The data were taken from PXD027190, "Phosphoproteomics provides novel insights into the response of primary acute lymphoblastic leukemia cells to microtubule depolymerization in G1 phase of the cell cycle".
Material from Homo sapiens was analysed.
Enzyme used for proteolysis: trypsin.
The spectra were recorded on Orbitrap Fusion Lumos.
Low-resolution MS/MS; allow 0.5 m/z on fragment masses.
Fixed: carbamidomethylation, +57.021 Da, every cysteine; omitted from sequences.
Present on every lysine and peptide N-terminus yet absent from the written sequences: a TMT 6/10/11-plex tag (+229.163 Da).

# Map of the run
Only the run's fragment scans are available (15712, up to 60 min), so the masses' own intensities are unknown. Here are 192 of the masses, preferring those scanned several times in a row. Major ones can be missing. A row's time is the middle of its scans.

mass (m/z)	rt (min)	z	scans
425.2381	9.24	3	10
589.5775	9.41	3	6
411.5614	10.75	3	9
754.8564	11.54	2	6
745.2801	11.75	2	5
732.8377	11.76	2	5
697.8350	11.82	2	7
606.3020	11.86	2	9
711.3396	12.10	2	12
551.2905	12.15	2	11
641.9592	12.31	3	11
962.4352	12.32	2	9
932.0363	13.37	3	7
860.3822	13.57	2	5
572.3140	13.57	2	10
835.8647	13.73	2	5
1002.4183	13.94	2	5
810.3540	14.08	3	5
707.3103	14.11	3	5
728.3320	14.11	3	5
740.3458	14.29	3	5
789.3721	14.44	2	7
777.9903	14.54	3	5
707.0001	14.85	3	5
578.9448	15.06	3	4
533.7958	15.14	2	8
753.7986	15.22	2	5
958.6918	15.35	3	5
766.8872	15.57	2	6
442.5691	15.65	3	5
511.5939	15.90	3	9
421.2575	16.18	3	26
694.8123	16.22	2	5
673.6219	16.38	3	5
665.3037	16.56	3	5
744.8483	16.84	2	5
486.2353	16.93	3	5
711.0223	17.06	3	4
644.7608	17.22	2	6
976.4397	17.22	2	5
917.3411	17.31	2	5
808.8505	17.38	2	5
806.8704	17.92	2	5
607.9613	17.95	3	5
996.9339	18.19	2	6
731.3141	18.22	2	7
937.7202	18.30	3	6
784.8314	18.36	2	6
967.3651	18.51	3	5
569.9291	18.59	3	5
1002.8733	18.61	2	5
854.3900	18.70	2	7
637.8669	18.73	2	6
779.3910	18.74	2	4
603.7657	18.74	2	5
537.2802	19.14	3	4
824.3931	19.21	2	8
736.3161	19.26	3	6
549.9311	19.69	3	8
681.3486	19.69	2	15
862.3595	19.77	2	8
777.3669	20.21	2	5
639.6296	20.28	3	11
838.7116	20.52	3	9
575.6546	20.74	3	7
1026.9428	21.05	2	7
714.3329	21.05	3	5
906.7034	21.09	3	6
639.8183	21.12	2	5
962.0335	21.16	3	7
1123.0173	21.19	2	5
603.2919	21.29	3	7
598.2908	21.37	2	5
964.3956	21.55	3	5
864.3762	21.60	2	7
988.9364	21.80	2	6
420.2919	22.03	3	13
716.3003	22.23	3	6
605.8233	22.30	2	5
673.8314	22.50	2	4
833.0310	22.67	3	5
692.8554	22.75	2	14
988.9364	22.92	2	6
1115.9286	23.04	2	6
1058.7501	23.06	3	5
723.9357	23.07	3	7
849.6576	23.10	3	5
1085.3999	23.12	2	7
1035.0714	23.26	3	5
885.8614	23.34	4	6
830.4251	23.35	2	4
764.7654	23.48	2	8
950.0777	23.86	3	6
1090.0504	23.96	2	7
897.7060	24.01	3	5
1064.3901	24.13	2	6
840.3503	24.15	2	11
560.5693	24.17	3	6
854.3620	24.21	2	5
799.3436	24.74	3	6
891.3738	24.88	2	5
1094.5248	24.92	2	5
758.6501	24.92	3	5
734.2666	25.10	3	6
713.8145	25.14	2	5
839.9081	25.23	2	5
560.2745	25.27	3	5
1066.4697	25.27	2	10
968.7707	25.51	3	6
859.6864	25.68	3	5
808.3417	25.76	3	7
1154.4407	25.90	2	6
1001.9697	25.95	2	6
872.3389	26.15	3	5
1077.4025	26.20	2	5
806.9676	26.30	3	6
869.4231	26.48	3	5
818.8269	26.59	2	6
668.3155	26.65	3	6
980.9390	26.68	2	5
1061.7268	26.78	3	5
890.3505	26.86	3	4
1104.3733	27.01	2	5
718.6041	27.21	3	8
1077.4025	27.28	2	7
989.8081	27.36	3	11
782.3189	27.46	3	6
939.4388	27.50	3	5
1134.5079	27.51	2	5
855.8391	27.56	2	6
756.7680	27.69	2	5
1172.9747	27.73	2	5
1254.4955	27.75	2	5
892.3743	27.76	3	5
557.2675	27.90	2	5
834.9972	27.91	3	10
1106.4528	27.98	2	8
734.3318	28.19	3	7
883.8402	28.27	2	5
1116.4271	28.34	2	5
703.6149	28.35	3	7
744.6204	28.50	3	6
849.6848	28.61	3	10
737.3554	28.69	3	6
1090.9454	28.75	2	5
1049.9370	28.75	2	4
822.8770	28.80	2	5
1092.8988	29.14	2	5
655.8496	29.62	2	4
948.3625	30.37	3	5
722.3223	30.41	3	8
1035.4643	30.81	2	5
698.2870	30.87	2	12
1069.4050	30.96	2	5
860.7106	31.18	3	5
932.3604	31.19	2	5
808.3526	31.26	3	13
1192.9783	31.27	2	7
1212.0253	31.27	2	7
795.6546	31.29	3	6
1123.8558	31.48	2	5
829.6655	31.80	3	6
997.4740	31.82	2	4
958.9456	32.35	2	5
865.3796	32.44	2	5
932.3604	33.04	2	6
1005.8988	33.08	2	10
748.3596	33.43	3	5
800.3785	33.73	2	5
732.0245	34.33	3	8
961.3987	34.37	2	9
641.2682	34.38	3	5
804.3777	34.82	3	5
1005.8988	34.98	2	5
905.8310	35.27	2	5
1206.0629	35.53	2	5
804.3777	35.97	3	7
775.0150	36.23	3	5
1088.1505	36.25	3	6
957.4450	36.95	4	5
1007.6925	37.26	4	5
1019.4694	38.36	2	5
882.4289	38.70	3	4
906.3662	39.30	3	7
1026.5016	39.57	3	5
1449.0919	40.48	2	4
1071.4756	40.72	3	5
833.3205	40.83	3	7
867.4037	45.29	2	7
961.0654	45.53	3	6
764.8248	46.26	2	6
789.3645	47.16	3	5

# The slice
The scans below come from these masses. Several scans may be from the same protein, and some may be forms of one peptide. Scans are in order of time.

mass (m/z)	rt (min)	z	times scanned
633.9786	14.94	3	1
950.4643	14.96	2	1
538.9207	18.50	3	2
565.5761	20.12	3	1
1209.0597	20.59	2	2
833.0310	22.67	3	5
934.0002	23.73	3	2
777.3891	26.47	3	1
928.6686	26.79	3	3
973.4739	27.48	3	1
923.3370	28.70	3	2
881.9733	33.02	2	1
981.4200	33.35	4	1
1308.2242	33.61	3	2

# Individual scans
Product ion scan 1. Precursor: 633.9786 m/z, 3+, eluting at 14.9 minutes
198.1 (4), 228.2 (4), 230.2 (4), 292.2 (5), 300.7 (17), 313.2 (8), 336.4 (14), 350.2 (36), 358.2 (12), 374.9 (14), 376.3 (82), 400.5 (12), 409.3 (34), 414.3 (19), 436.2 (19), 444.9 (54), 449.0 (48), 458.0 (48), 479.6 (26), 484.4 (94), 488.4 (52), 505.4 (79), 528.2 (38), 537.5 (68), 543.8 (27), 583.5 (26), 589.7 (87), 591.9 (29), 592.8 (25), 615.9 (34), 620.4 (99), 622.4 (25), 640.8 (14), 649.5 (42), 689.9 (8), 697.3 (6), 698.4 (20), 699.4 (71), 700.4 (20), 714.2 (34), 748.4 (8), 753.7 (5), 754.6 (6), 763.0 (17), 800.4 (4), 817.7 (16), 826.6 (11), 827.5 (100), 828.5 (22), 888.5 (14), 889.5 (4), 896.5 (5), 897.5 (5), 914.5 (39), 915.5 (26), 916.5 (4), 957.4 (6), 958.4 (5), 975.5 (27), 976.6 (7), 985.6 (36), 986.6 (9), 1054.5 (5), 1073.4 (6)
Ranked matches:
  QQNVQSAS(+79.97)QDEK - 98%
Source protein: WASH complex subunit 4 (WASHC4, Q2M389)
Annotated peaks:
300.7  b3^2+
358.2  b1
374.9  y4^2+
376.3  y1
409.3  y5-H3PO4^2+
414.3  b5^2+
444.9  y6-H3PO4^2+
449.0  b6-H2O^2+
458.0  b6^2+
484.4  b7-H2O^2+
488.4  y7-H3PO4^2+ or y2-NH3
505.4  y2
537.5  y7^2+
591.9  b9-H3PO4^2+
620.4  y3
640.8  b9^2+
649.5  b10-H3PO4^2+
698.4  b10^2+
699.4  b4
700.4  b4 iso1
714.2  b11-H3PO4^2+
748.4  y4
763.0  b11^2+ or y11-H2O^2+
827.5  b5
828.5  b5 iso1
888.5  y6-H3PO4
889.5  y6-H3PO4 iso1
896.5  b6-H2O
914.5  b6
975.5  y7-H3PO4
976.6  y7-H3PO4 iso1
985.6  b7
986.6  b7 iso1
1054.5  b8-H3PO4
1073.4  y7

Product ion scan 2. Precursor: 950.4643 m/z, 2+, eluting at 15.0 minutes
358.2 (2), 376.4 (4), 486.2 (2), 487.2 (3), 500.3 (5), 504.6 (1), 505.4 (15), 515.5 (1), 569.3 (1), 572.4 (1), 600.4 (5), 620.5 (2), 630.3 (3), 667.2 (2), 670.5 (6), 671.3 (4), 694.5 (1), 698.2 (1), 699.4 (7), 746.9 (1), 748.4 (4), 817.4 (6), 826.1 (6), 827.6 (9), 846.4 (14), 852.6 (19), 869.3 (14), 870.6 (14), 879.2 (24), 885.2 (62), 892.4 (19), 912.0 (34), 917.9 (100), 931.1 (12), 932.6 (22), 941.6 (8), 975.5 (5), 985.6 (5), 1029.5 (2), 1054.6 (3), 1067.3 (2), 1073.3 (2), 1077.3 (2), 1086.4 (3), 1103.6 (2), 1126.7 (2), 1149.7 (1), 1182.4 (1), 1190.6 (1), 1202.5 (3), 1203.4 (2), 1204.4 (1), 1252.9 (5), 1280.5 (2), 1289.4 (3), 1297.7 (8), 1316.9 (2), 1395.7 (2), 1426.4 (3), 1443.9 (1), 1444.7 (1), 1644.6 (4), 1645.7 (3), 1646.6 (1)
The same neutral mass as scan 1, at another charge and at about the same time. Recurring here: scan 1's b4, b5, b7, y1, y2 and y4.
Ranked matches:
  QQNVQSAS(+79.97)QDEK - 90%
  QQNVQS(+79.97)ASQDEK - 10%
These differ only in where the modification sits.
Source protein: WASH complex subunit 4 (WASHC4, Q2M389)
Annotated peaks (first sequence):
376.4  y1
486.2  b2
505.4  y2
572.4  a3
600.4  b3
699.4  b4
748.4  y4
817.4  y5-H3PO4
827.6  b5
941.6  p-H2O^2+
975.5  y7-H3PO4
985.6  b7
1054.6  b8-H3PO4
1103.6  y8-H3PO4
1297.7  b10-H3PO4
1395.7  b10

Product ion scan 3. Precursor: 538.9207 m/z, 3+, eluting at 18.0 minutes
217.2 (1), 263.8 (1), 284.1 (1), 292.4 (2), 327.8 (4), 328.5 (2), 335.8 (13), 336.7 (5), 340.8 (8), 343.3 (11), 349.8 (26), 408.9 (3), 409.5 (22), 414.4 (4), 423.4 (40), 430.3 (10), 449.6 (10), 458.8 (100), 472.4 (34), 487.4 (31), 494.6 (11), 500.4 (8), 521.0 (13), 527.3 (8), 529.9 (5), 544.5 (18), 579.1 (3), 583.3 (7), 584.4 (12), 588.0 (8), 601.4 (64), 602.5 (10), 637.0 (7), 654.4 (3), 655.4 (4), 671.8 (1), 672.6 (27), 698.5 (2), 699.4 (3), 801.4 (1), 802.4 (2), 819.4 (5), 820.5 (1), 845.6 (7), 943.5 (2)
Ranked matches:
  TGSGS(+79.97)PFAGNSPAR - 65%
  TGS(+79.97)GSPFAGNSPAR - 25%
  T(+79.97)GSGSPFAGNSPAR - 5%
These differ only in where the modification sits.
Source protein: Zinc finger CCCH domain-containing protein 4 (ZC3H4, Q9UPT8)
Annotated peaks (first sequence):
327.8  y7-H2O^2+
343.3  y3
349.8  b6-H3PO4^2+
423.4  b7-H3PO4^2+
430.3  y4
458.8  y9^2+ or b8-H3PO4^2+
472.4  b7^2+
487.4  b9-H3PO4^2+
527.3  y5-NH3 or b9-H2O^2+
544.5  y5 or b10-H3PO4^2+
583.3  y6-H2O
584.4  y6-NH3 or b10-H2O^2+
588.0  b11-H3PO4^2+
601.4  y6
602.5  y6 iso1
654.4  y7-H2O
655.4  y7-NH3
672.6  y7
698.5  b6-H3PO4
699.4  b5
819.4  y8
820.5  y8 iso1
845.6  b7-H3PO4
943.5  b7

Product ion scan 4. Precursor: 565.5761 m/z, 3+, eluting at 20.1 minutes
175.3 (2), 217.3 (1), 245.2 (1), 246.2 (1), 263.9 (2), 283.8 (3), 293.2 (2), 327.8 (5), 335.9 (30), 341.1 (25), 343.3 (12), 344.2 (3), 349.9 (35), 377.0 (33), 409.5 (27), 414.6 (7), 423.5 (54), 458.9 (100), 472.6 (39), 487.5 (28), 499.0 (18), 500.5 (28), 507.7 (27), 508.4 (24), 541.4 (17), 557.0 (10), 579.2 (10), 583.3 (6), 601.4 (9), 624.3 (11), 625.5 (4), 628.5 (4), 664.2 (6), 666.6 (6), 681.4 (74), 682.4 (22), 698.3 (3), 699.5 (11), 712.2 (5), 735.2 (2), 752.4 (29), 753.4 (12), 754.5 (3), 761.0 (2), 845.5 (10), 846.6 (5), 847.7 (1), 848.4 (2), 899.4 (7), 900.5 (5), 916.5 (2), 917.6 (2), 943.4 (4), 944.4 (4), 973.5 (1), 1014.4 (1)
Ranked matches:
  TGSGS(+79.97)PFAGNS(+79.97)PAR - 45%
  TGS(+79.97)GSPFAGNS(+79.97)PAR - 25%
  T(+79.97)GSGSPFAGNS(+79.97)PAR - 25%
These differ only in where the modification sits.
Source protein: Zinc finger CCCH domain-containing protein 4 (ZC3H4, Q9UPT8)
Annotated peaks (first sequence):
246.2  y2
327.8  y7-H3PO4^2+
343.3  y3
377.0  y7^2+
423.5  b7-H3PO4^2+
458.9  b8-H3PO4^2+
472.6  b7^2+
487.5  b9-H3PO4^2+
499.0  y9^2+ or b8-H2O^2+
507.7  b8^2+
583.3  y6-H3PO4
601.4  b5-H3PO4
624.3  y5
664.2  y6-NH3
681.4  y6
682.4  y6 iso1
698.3  b6-H3PO4
699.5  b5
712.2  b13-H3PO4^2+
752.4  y7
753.4  y7 iso1
845.5  b7-H3PO4
846.6  b7-H3PO4 iso1
899.4  y8
900.5  y8 iso1
916.5  b8-H3PO4
917.6  b8-H3PO4 iso1
943.4  b7
973.5  b9-H3PO4

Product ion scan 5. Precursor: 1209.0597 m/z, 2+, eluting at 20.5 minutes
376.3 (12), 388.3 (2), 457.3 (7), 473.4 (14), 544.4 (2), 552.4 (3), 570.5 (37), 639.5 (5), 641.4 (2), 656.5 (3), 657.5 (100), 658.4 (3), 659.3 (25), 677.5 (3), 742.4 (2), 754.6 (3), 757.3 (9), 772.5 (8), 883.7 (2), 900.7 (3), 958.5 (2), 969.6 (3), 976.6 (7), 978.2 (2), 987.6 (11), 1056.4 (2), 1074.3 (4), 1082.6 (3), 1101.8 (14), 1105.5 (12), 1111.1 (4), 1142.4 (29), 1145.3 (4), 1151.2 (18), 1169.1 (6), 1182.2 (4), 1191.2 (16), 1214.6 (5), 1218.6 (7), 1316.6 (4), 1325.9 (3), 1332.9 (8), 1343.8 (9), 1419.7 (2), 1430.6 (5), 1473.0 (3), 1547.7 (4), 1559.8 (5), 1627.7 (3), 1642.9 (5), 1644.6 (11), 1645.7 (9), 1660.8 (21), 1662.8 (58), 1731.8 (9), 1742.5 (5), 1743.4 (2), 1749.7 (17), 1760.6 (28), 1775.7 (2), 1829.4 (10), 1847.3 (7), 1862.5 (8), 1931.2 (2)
Ranked matches:
  SAS(+79.97)SDTSEELNSQDSPPK - 70%
  S(+79.97)ASSDTSEELNSQDSPPK - 15%
  SASS(+79.97)DTSEELNSQDSPPK - 10%
These differ only in where the modification sits.
Source protein: Na(+)/H(+) exchange regulatory cofactor NHE-RF1 (NHERF1, O14745)
Annotated peaks (first sequence):
376.3  y1
388.3  b2
457.3  b3-H3PO4
473.4  y2
544.4  b4-H3PO4
552.4  y3-H2O
570.5  y3
639.5  y4-H2O
657.5  y4
658.4  y4 iso1
659.3  b5-H3PO4
754.6  y5-H2O
757.3  b5
772.5  y5
900.7  y6
969.6  y7-H2O
976.6  b8-H3PO4
987.6  y7
1056.4  b8-H2O
1101.8  y8
1105.5  b9-H3PO4
1214.6  y9
1218.6  b10-H3PO4
1316.6  b10
1343.8  y10
1419.7  b12-H3PO4
1430.6  b11
1547.7  b13-H3PO4
1559.8  y12
1627.7  b13-H2O
1642.9  y13-H2O
1645.7  b13
1660.8  y13
1662.8  b14-H3PO4
1749.7  b15-H3PO4
1760.6  b14

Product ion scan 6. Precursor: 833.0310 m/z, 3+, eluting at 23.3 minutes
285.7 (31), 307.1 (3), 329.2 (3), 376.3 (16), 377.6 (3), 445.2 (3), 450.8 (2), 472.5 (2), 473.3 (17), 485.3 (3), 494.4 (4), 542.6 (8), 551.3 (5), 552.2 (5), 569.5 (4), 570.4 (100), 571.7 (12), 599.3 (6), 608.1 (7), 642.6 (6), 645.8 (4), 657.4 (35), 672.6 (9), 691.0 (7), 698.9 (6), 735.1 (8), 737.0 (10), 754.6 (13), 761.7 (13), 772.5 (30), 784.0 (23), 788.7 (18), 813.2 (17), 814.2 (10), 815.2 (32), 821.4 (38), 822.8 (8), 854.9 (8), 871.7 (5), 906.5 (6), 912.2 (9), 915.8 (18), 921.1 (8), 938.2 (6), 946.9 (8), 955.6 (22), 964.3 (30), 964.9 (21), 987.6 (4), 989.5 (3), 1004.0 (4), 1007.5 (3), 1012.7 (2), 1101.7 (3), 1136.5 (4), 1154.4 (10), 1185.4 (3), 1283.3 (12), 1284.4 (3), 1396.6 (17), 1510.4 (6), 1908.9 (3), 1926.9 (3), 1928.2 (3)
Ranked matches:
  SAS(+79.97)S(+79.97)DTSEELNSQDSPPK - 55%
  S(+79.97)ASS(+79.97)DTSEELNSQDSPPK - 15%
  S(+79.97)AS(+79.97)SDTSEELNSQDSPPK - 10%
  SASS(+79.97)DT(+79.97)SEELNSQDSPPK - 5%
These differ only in where the modification sits.
Source protein: Na(+)/H(+) exchange regulatory cofactor NHE-RF1 (NHERF1, O14745)
Annotated peaks (first sequence):
285.7  y3^2+
329.2  y4^2+
376.3  y1
450.8  y6^2+
473.3  y2
494.4  y7^2+
551.3  y8^2+
570.4  y3
608.1  y9^2+
657.4  y4
672.6  y10^2+
698.9  b10^2+
737.0  y11^2+
772.5  y5
912.2  b14-H2O^2+
915.8  b15-H3PO4^2+
921.1  b14^2+
938.2  b6
955.6  b15-H2O^2+
964.3  b15^2+
987.6  y7
1004.0  b16-H2O^2+
1101.7  y8
1136.5  b8-H2O
1154.4  b8
1185.4  b9-H3PO4
1283.3  b9
1284.4  b9 iso1
1396.6  b10
1926.9  b16-H3PO4

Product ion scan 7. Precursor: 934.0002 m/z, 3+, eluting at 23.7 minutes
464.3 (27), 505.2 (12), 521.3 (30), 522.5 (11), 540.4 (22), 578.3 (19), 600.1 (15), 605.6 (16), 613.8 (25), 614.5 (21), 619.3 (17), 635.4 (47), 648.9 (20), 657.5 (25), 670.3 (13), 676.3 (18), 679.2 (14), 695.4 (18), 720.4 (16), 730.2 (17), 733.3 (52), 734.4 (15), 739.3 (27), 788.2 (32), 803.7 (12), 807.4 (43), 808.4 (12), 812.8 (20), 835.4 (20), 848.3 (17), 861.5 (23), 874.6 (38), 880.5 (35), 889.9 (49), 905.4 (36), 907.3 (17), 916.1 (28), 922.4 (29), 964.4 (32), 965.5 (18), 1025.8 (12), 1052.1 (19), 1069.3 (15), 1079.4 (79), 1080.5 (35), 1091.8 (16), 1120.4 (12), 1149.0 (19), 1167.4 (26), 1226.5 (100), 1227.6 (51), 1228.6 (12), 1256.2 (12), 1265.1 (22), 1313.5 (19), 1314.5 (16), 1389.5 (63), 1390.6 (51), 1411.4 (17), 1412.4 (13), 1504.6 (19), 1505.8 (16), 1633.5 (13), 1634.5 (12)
Ranked matches:
  GGM(+15.99)NDDEDFYDEDM(+15.99)GDGGGGS(+79.97)YR - 98%
Source protein: Zinc finger CCCH domain-containing protein 4 (ZC3H4, Q9UPT8)
Annotated peaks:
464.3  y4-H3PO4
505.2  y3
521.3  y5-H3PO4
522.5  y5-H3PO4 iso1
578.3  y6-H3PO4
619.3  y5
635.4  y7-H3PO4
648.9  y12^2+
657.5  y13-H3PO4^2+
676.3  y6
720.4  b5
733.3  y7
734.4  y7 iso1
788.2  y14^2+
807.4  y9-H3PO4
808.4  y9-H3PO4 iso1
835.4  b6
848.3  y8
861.5  y15^2+
874.6  b13^2+
905.4  y9
964.4  b7
965.5  b7 iso1
1079.4  b8
1080.5  b8 iso1
1091.8  b18^2+
1120.4  b19^2+
1167.4  y11
1226.5  b9
1227.6  b9 iso1
1313.5  b22^2+ or y13-H3PO4
1389.5  b10
1390.6  b10 iso1
1411.4  y13
1412.4  y13 iso1
1504.6  b11
1633.5  b12
1634.5  b12 iso1

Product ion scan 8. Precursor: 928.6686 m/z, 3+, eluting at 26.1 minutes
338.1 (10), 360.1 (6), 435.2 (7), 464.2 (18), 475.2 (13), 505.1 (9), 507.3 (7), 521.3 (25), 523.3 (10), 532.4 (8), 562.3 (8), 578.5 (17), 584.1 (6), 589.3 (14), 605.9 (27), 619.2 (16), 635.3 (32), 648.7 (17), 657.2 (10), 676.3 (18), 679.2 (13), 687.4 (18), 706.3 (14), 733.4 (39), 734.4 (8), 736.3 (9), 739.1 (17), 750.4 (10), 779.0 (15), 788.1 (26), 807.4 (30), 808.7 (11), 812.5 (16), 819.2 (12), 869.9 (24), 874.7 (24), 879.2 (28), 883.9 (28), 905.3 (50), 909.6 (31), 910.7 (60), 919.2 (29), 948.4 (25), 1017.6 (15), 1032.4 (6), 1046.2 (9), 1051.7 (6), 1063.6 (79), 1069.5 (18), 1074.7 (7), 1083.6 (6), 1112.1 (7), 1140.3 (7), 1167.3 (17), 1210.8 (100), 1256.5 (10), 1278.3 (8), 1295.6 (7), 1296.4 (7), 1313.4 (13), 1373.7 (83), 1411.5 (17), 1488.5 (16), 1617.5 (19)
Compared with scan 7, the neutral mass is about 15.99 Da lighter. Shared peaks include scan 7's y5, y6, y7, y9, y11, y12^2+, y13 and y14^2+. Shifted by that mass: scan 7's b7 to 948.4, b8 to 1063.6, b9 to 1210.8, b10 to 1373.7, b11 to 1488.5.
Ranked matches:
  GGMNDDEDFYDEDM(+15.99)GDGGGGS(+79.97)YR - 99%
Source protein: Zinc finger CCCH domain-containing protein 4 (ZC3H4, Q9UPT8)
Annotated peaks:
338.1  y2
464.2  y4-H3PO4
475.2  b3 or b7^2+
505.1  y3
521.3  y5-H3PO4
532.4  b8^2+
562.3  y4
584.1  y11^2+
589.3  b4
619.2  y5
635.3  y7-H3PO4
648.7  y12^2+
657.2  y13-H3PO4^2+
676.3  y6
687.4  b5-NH3 or b10^2+
706.3  y13^2+
733.4  y7
734.4  y7 iso1
739.1  y14-H3PO4^2+
750.4  y8-H3PO4
779.0  y14-H2O^2+
788.1  y14^2+
807.4  y9-H3PO4
812.5  y15-H3PO4^2+
869.9  y16-H3PO4^2+
905.3  y9
919.2  y16^2+
948.4  b7
1017.6  b16-H2O^2+
1046.2  b17-H2O^2+
1063.6  b8
1069.5  y11-H3PO4
1074.7  b18-H2O^2+
1083.6  b18^2+
1112.1  b19^2+
1167.3  y11
1210.8  b9
1256.5  b22-H3PO4^2+
1296.4  y12
1373.7  b10
1411.5  y13
1488.5  b11

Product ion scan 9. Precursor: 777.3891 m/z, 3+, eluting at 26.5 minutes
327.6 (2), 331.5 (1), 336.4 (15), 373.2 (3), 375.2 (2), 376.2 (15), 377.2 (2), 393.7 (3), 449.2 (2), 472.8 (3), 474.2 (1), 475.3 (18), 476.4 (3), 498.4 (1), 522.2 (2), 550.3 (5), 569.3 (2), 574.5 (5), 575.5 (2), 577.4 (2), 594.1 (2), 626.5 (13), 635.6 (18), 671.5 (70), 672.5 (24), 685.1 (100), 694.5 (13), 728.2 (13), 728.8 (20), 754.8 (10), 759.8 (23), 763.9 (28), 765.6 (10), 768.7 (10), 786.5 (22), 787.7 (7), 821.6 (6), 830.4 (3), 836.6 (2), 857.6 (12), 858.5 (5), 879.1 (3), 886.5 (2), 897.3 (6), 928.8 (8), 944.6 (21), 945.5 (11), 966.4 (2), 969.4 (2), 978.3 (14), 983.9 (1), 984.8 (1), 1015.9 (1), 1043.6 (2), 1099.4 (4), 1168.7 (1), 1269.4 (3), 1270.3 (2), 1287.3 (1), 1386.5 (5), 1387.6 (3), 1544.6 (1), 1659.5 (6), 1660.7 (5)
Ranked matches:
  TS(+79.97)NGDLSDSTVSADPVVK - 90%
  T(+79.97)SNGDLSDSTVSADPVVK - 5%
These differ only in where the modification sits.
Source protein: WASH complex subunit 4 (WASHC4, Q2M389)
Annotated peaks (first sequence):
336.4  y4^2+
376.2  y1
377.2  y1 iso1
393.7  y5^2+
472.8  y7^2+
475.3  y2
476.4  y2 iso1
574.5  y3
575.5  y3 iso1
671.5  y4
672.5  y4 iso1
685.1  b11-H2O^2+
763.9  b13-H2O^2+
786.5  y5
787.7  y5 iso1
857.6  y6
858.5  y6 iso1
879.1  b15^2+
886.5  b7-H3PO4
897.3  b6
944.6  y7
945.5  y7 iso1
978.3  b17^2+
1099.4  b8
1269.4  b10-H2O
1270.3  b10-H2O iso1
1386.5  b11
1387.6  b11 iso1
1544.6  b13

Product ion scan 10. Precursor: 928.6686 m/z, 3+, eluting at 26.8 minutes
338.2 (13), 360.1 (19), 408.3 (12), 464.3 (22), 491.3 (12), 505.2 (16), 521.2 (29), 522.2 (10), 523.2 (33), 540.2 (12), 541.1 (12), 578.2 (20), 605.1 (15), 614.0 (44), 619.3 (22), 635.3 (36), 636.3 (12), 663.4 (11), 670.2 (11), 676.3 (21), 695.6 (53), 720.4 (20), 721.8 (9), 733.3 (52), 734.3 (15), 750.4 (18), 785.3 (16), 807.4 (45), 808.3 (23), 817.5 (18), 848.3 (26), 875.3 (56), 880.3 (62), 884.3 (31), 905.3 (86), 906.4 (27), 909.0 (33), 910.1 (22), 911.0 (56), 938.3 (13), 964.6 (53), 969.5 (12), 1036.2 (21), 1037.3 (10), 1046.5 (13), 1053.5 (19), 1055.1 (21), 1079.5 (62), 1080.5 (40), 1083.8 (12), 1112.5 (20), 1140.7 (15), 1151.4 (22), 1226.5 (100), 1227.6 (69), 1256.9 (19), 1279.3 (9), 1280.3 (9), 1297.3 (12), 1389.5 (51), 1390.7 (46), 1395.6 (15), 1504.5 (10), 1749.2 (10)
Same precursor as scan 8. A modification may sit on another residue here, which would move the fragments between the two sites. Shared peaks include scan 8's b18^2+, y2, y3, y5, y6, y7 and y9.
Ranked matches:
  GGM(+15.99)NDDEDFYDEDMGDGGGGS(+79.97)YR - 99%
Source protein: Zinc finger CCCH domain-containing protein 4 (ZC3H4, Q9UPT8)
Annotated peaks:
338.2  y2
464.3  y4-H3PO4
491.3  b3
505.2  y3
521.2  y5-H3PO4
522.2  y5-H3PO4 iso1
540.2  b8^2+
578.2  y6-H3PO4
619.3  y5
635.3  y7-H3PO4
636.3  y7-H3PO4 iso1
676.3  y6
720.4  b5
733.3  y7
734.3  y7 iso1
750.4  y8-H3PO4
807.4  y9-H3PO4
808.3  y9-H3PO4 iso1
817.5  b12^2+
848.3  y8
875.3  b13^2+
905.3  y9
906.4  y9 iso1
911.0  y16^2+
938.3  y10-H3PO4
1055.1  b17^2+
1079.5  b8
1080.5  b8 iso1
1083.8  b18^2+
1140.7  b20^2+
1151.4  y11
1226.5  b9
1227.6  b9 iso1
1256.9  b22-H3PO4^2+
1280.3  y12
1389.5  b10
1395.6  y13
1504.5  b11

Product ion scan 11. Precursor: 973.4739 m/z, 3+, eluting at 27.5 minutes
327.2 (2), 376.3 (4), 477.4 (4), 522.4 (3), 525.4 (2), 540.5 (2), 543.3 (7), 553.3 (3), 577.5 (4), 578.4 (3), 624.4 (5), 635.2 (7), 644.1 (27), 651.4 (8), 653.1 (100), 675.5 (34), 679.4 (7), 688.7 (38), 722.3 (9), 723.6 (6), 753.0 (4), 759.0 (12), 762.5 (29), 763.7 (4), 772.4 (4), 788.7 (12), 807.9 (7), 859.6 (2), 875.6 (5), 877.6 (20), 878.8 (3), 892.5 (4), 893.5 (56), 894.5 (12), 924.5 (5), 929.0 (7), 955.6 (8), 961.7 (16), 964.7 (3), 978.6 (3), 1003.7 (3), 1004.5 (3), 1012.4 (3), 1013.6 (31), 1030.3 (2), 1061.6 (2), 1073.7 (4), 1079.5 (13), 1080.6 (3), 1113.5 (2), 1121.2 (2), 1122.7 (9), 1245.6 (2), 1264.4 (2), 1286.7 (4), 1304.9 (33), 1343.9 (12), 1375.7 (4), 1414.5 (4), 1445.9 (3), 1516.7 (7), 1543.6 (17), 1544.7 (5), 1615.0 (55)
Ranked matches:
  SLFTSQPS(+79.97)GEAEAPQTTDSPTTK - 95%
Source protein: Inactive tyrosine-protein kinase PEAK1 (PEAK1, Q9H792)
Annotated peaks:
376.3  y1
477.4  y2
577.5  b3
653.1  y10^2+
675.5  y4
688.7  y11^2+
723.6  b12-H3PO4^2+
753.0  y12^2+
759.0  b13-H3PO4^2+
762.5  y5
763.7  y5 iso1
772.4  b12^2+
788.7  y13^2+
859.6  y6-H2O
875.6  b6-H2O
877.6  y6
893.5  b6
894.5  b6 iso1
961.7  y7-NH3 or b16-H2O^2+
964.7  y17-H3PO4^2+
978.6  y7
1013.6  y17^2+
1030.3  b18-H3PO4^2+
1073.7  b19-H3PO4^2+
1079.5  y8
1080.6  y8 iso1
1113.5  b19-H2O^2+
1121.2  y19^2+
1122.7  b19^2+ or y20-H3PO4^2+
1286.7  y10-H2O
1304.9  y10
1343.9  b10
1375.7  y11
1414.5  b11
1445.9  b12-H3PO4
1516.7  b13-H3PO4
1543.6  b12
1544.7  b12 iso1
1615.0  b13

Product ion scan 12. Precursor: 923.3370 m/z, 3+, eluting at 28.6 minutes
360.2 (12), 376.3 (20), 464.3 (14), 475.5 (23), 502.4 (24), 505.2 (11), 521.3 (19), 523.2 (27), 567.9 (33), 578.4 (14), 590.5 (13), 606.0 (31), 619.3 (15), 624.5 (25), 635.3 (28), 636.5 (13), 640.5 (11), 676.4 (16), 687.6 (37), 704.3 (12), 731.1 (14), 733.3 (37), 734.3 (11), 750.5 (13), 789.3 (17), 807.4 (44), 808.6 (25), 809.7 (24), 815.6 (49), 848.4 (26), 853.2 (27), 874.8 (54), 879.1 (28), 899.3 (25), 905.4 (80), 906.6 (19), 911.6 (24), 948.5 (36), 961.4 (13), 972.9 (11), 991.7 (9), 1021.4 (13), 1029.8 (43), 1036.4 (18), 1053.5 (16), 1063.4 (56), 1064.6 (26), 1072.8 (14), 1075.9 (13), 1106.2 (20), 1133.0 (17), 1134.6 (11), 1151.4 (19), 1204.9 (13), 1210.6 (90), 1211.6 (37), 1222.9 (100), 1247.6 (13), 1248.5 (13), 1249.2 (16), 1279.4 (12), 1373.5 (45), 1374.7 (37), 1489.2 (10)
Relative to scan 8, this peptide measures about 15.99 Da lighter. Recurring here: that scan's b7, b8, b9, b10, y3, y5, y7 and y9. Moved by the same mass: scan 8's y11 to 1151.4.
Ranked matches:
  GGMNDDEDFYDEDMGDGGGGS(+79.97)YR - 99%
Source protein: Zinc finger CCCH domain-containing protein 4 (ZC3H4, Q9UPT8)
Annotated peaks:
464.3  y4-H3PO4
505.2  y3
521.3  y5-H3PO4
578.4  y6-H3PO4
606.0  b9^2+
619.3  y5
635.3  y7-H3PO4
636.5  y7-H3PO4 iso1
676.4  y6 or a5
687.6  b10^2+
704.3  b5
733.3  y7
734.3  y7 iso1
807.4  y9-H3PO4
808.6  y9-H3PO4 iso1
848.4  y8
853.2  y15^2+
905.4  y9
906.6  y9 iso1
948.5  b7
1036.4  y10
1053.5  y11-H3PO4
1063.4  b8
1064.6  b8 iso1
1151.4  y11
1210.6  b9
1211.6  b9 iso1
1373.5  b10
1374.7  b10 iso1

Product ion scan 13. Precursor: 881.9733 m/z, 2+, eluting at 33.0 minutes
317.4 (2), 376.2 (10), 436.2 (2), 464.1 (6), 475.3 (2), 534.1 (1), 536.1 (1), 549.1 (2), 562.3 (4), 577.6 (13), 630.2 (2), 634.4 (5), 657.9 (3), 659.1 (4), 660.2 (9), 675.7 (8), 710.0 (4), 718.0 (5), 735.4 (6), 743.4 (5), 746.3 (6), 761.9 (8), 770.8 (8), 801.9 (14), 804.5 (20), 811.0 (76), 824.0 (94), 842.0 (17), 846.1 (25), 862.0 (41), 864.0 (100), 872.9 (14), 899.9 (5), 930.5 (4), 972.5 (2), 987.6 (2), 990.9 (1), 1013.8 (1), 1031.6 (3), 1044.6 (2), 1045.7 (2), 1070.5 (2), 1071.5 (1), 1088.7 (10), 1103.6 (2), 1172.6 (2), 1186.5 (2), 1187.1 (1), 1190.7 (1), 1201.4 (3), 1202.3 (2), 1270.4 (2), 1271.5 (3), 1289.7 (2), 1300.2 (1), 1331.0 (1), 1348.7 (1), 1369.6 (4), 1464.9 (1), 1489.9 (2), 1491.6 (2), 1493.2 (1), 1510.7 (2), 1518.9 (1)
Ranked matches:
  SFLGTS(+79.97)GELSVK - 98%
Source protein: Inactive tyrosine-protein kinase PEAK1 (PEAK1, Q9H792)
Annotated peaks:
317.4  b1
376.2  y1
464.1  b2
475.3  y2
562.3  y3
577.6  b3
634.4  b4
735.4  b5
804.5  y5 or b6-H3PO4
872.9  p-H2O^2+
930.5  y7-H3PO4
1031.6  y8-H3PO4
1070.5  b8-H2O
1071.5  b8-H2O iso1
1088.7  y9-H3PO4
1103.6  b9-H3PO4
1190.7  b10-H3PO4
1201.4  b9
1202.3  b9 iso1
1289.7  b11-H3PO4
1348.7  y11-H3PO4
1369.6  b11-H2O

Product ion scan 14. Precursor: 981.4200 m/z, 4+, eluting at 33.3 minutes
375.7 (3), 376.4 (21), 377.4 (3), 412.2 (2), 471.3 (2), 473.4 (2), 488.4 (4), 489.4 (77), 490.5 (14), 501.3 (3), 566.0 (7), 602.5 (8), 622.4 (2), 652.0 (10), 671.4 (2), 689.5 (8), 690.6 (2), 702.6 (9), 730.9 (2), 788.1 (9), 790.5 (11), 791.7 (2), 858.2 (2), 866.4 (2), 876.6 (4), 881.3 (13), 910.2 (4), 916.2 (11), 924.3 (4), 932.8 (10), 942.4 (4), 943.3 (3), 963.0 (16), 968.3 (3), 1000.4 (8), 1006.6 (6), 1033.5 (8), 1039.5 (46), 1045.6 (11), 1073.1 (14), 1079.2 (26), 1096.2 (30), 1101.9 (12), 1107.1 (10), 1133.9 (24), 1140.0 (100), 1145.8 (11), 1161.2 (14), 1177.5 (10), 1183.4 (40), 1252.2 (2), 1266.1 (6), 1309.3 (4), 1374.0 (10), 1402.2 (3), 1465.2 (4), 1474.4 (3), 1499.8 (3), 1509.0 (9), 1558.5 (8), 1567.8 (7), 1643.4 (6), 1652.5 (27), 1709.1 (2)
Ranked matches:
  QDRENEEGDTGNWYS(+79.97)S(+79.97)DEDEGGSSVTSILK - 25%
  QDRENEEGDTGNWYSSDEDEGGS(+79.97)S(+79.97)VTSILK - 25%
  QDRENEEGDTGNWYSS(+79.97)DEDEGGS(+79.97)SVTSILK - 10%
  QDRENEEGDTGNWYSS(+79.97)DEDEGGSS(+79.97)VTSILK - 10%
These differ only in where the modification sits.
Source protein: Zinc finger CCCH domain-containing protein 4 (ZC3H4, Q9UPT8), if the peptide is right
Annotated peaks (first sequence):
376.4  y1
377.4  y1 iso1
471.3  y2-H2O
473.4  b2
489.4  y2
490.5  y2 iso1
501.3  b6^2+
566.0  b7^2+
602.5  y3
652.0  b9^2+
689.5  y4
690.6  y4 iso1
702.6  b10^2+
730.9  b11^2+
788.1  b12^2+
790.5  y5
791.7  y5 iso1
881.3  b13^2+
1000.4  y16^2+
1045.6  y8-H2O or b15^2+
1073.1  y17-H2O^2+
1177.5  y10
1309.3  b19^2+
1402.2  b21^2+
1465.2  b23-H2O^2+
1474.4  b23^2+
1509.0  b24-H2O^2+ or b24-NH3^2+
1558.5  b25-H2O^2+ or b25-NH3^2+
1652.5  b27-H2O^2+ or b27-NH3^2+

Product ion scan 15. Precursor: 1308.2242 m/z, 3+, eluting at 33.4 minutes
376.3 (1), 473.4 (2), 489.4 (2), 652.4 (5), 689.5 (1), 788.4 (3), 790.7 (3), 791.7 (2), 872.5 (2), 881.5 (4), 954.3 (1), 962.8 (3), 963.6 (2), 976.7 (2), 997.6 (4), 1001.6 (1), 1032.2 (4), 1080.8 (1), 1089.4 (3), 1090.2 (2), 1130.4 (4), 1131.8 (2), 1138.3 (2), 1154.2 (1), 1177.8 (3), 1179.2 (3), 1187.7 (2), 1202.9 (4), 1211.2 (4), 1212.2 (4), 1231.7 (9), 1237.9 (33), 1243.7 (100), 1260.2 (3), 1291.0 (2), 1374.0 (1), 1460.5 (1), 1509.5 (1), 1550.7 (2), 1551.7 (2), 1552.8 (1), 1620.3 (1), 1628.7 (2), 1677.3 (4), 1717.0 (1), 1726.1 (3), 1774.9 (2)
Ranked matches:
  QDRENEEGDTGNWYS(+79.97)S(+79.97)DEDEGGSSVTSILK - 30%
  QDRENEEGDT(+79.97)GNWYS(+79.97)SDEDEGGSSVTSILK - 10%
  QDRENEEGDTGNWY(+79.97)S(+79.97)SDEDEGGSSVTSILK - 10%
  QDRENEEGDTGNWY(+79.97)SS(+79.97)DEDEGGSSVTSILK - 10%
These differ only in where the modification sits.
Source protein: Zinc finger CCCH domain-containing protein 4 (ZC3H4, Q9UPT8), if the peptide is right
Annotated peaks (first sequence):
473.4  b2
489.4  y2
790.7  y5
791.7  y5 iso1
872.5  b5
962.8  b14^2+
976.7  y7
1001.6  b6
1138.3  b17-H3PO4^2+
1177.8  y10
1187.7  b8
1202.9  b18-H3PO4^2+
1231.7  y19^2+
1260.2  b19-H3PO4^2+
1726.1  y28^2+

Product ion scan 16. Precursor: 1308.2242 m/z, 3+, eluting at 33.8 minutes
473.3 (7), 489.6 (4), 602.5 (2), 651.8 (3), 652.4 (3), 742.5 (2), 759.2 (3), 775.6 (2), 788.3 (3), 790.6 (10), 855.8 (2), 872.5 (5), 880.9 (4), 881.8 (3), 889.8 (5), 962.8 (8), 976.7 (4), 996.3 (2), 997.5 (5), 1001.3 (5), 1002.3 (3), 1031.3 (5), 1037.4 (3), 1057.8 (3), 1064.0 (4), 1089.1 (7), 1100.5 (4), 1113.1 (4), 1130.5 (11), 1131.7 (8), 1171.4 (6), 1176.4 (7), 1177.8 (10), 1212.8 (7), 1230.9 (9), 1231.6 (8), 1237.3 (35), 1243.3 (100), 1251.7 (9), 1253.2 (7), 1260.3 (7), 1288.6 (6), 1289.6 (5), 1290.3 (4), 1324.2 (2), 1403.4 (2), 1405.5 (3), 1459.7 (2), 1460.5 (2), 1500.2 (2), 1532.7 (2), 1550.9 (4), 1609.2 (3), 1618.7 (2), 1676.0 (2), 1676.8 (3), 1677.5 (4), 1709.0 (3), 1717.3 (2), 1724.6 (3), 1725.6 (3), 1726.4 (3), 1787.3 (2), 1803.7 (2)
Ranked matches:
  QDRENEEGDTGNWYS(+79.97)S(+79.97)DEDEGGSSVTSILK - 30%
  QDRENEEGDTGNWY(+79.97)S(+79.97)SDEDEGGSSVTSILK - 30%
  QDRENEEGDTGNWY(+79.97)SS(+79.97)DEDEGGSSVTSILK - 20%
These differ only in where the modification sits.
Source protein: Zinc finger CCCH domain-containing protein 4 (ZC3H4, Q9UPT8), if the peptide is right
Annotated peaks (first sequence):
473.3  b2
602.5  y3
651.8  b9^2+
790.6  y5
872.5  b5
880.9  b13^2+
976.7  y7
1130.5  b7
1177.8  y10
1243.3  b18-NH3^2+
1251.7  b18^2+ or y20-H2O^2+
1260.3  b19-H3PO4^2+
1550.9  y13
1676.8  y28-H3PO4^2+

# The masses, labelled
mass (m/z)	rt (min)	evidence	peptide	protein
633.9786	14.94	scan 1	QQNVQSAS(+79.97)QDEK	WASHC4
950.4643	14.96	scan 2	QQNVQSAS(+79.97)QDEK (site uncertain)	WASHC4
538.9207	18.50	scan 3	TGSGS(+79.97)PFAGNSPAR (site uncertain)	ZC3H4
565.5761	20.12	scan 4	TGSGS(+79.97)PFAGNS(+79.97)PAR (site uncertain)	ZC3H4
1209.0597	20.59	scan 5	SAS(+79.97)SDTSEELNSQDSPPK (site uncertain)	NHERF1
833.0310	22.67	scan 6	SAS(+79.97)S(+79.97)DTSEELNSQDSPPK (site uncertain)	NHERF1
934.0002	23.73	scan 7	GGM(+15.99)NDDEDFYDEDM(+15.99)GDGGGGS(+79.97)YR	ZC3H4
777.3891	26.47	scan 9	TS(+79.97)NGDLSDSTVSADPVVK (site uncertain)	WASHC4
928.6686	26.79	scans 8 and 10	GGM(+15.99)NDDEDFYDEDMGDGGGGS(+79.97)YR	ZC3H4
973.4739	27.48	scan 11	SLFTSQPS(+79.97)GEAEAPQTTDSPTTK	PEAK1
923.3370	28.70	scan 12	GGMNDDEDFYDEDMGDGGGGS(+79.97)YR	ZC3H4
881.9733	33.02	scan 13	SFLGTS(+79.97)GELSVK	PEAK1
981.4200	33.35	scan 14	QDRENEEGDTGNWYS(+79.97)S(+79.97)DEDEGGSSVTSILK (only a guess)	ZC3H4, if the peptide is right
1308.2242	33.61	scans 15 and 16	QDRENEEGDTGNWYS(+79.97)S(+79.97)DEDEGGSSVTSILK (only a guess)	ZC3H4, if the peptide is right

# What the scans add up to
- Scans 1, 2 and 9: 2 peptides of WASH complex subunit 4 (WASHC4, Q2M389). These scans cover residues 1090-1101 and 1156-1173 of its 1173 residues.
- Scans 3, 4, 7, 8, 10 and 12: 2 peptides of Zinc finger CCCH domain-containing protein 4 (ZC3H4, Q9UPT8). These scans cover residues 355-377 and 1265-1278 of its 1303 residues. Scans 14, 15 and 16 may belong here too.
- Scans 11 and 13: 2 peptides of Inactive tyrosine-protein kinase PEAK1 (PEAK1, Q9H792). These scans cover residues 643-654 and 819-841 of its 1746 residues.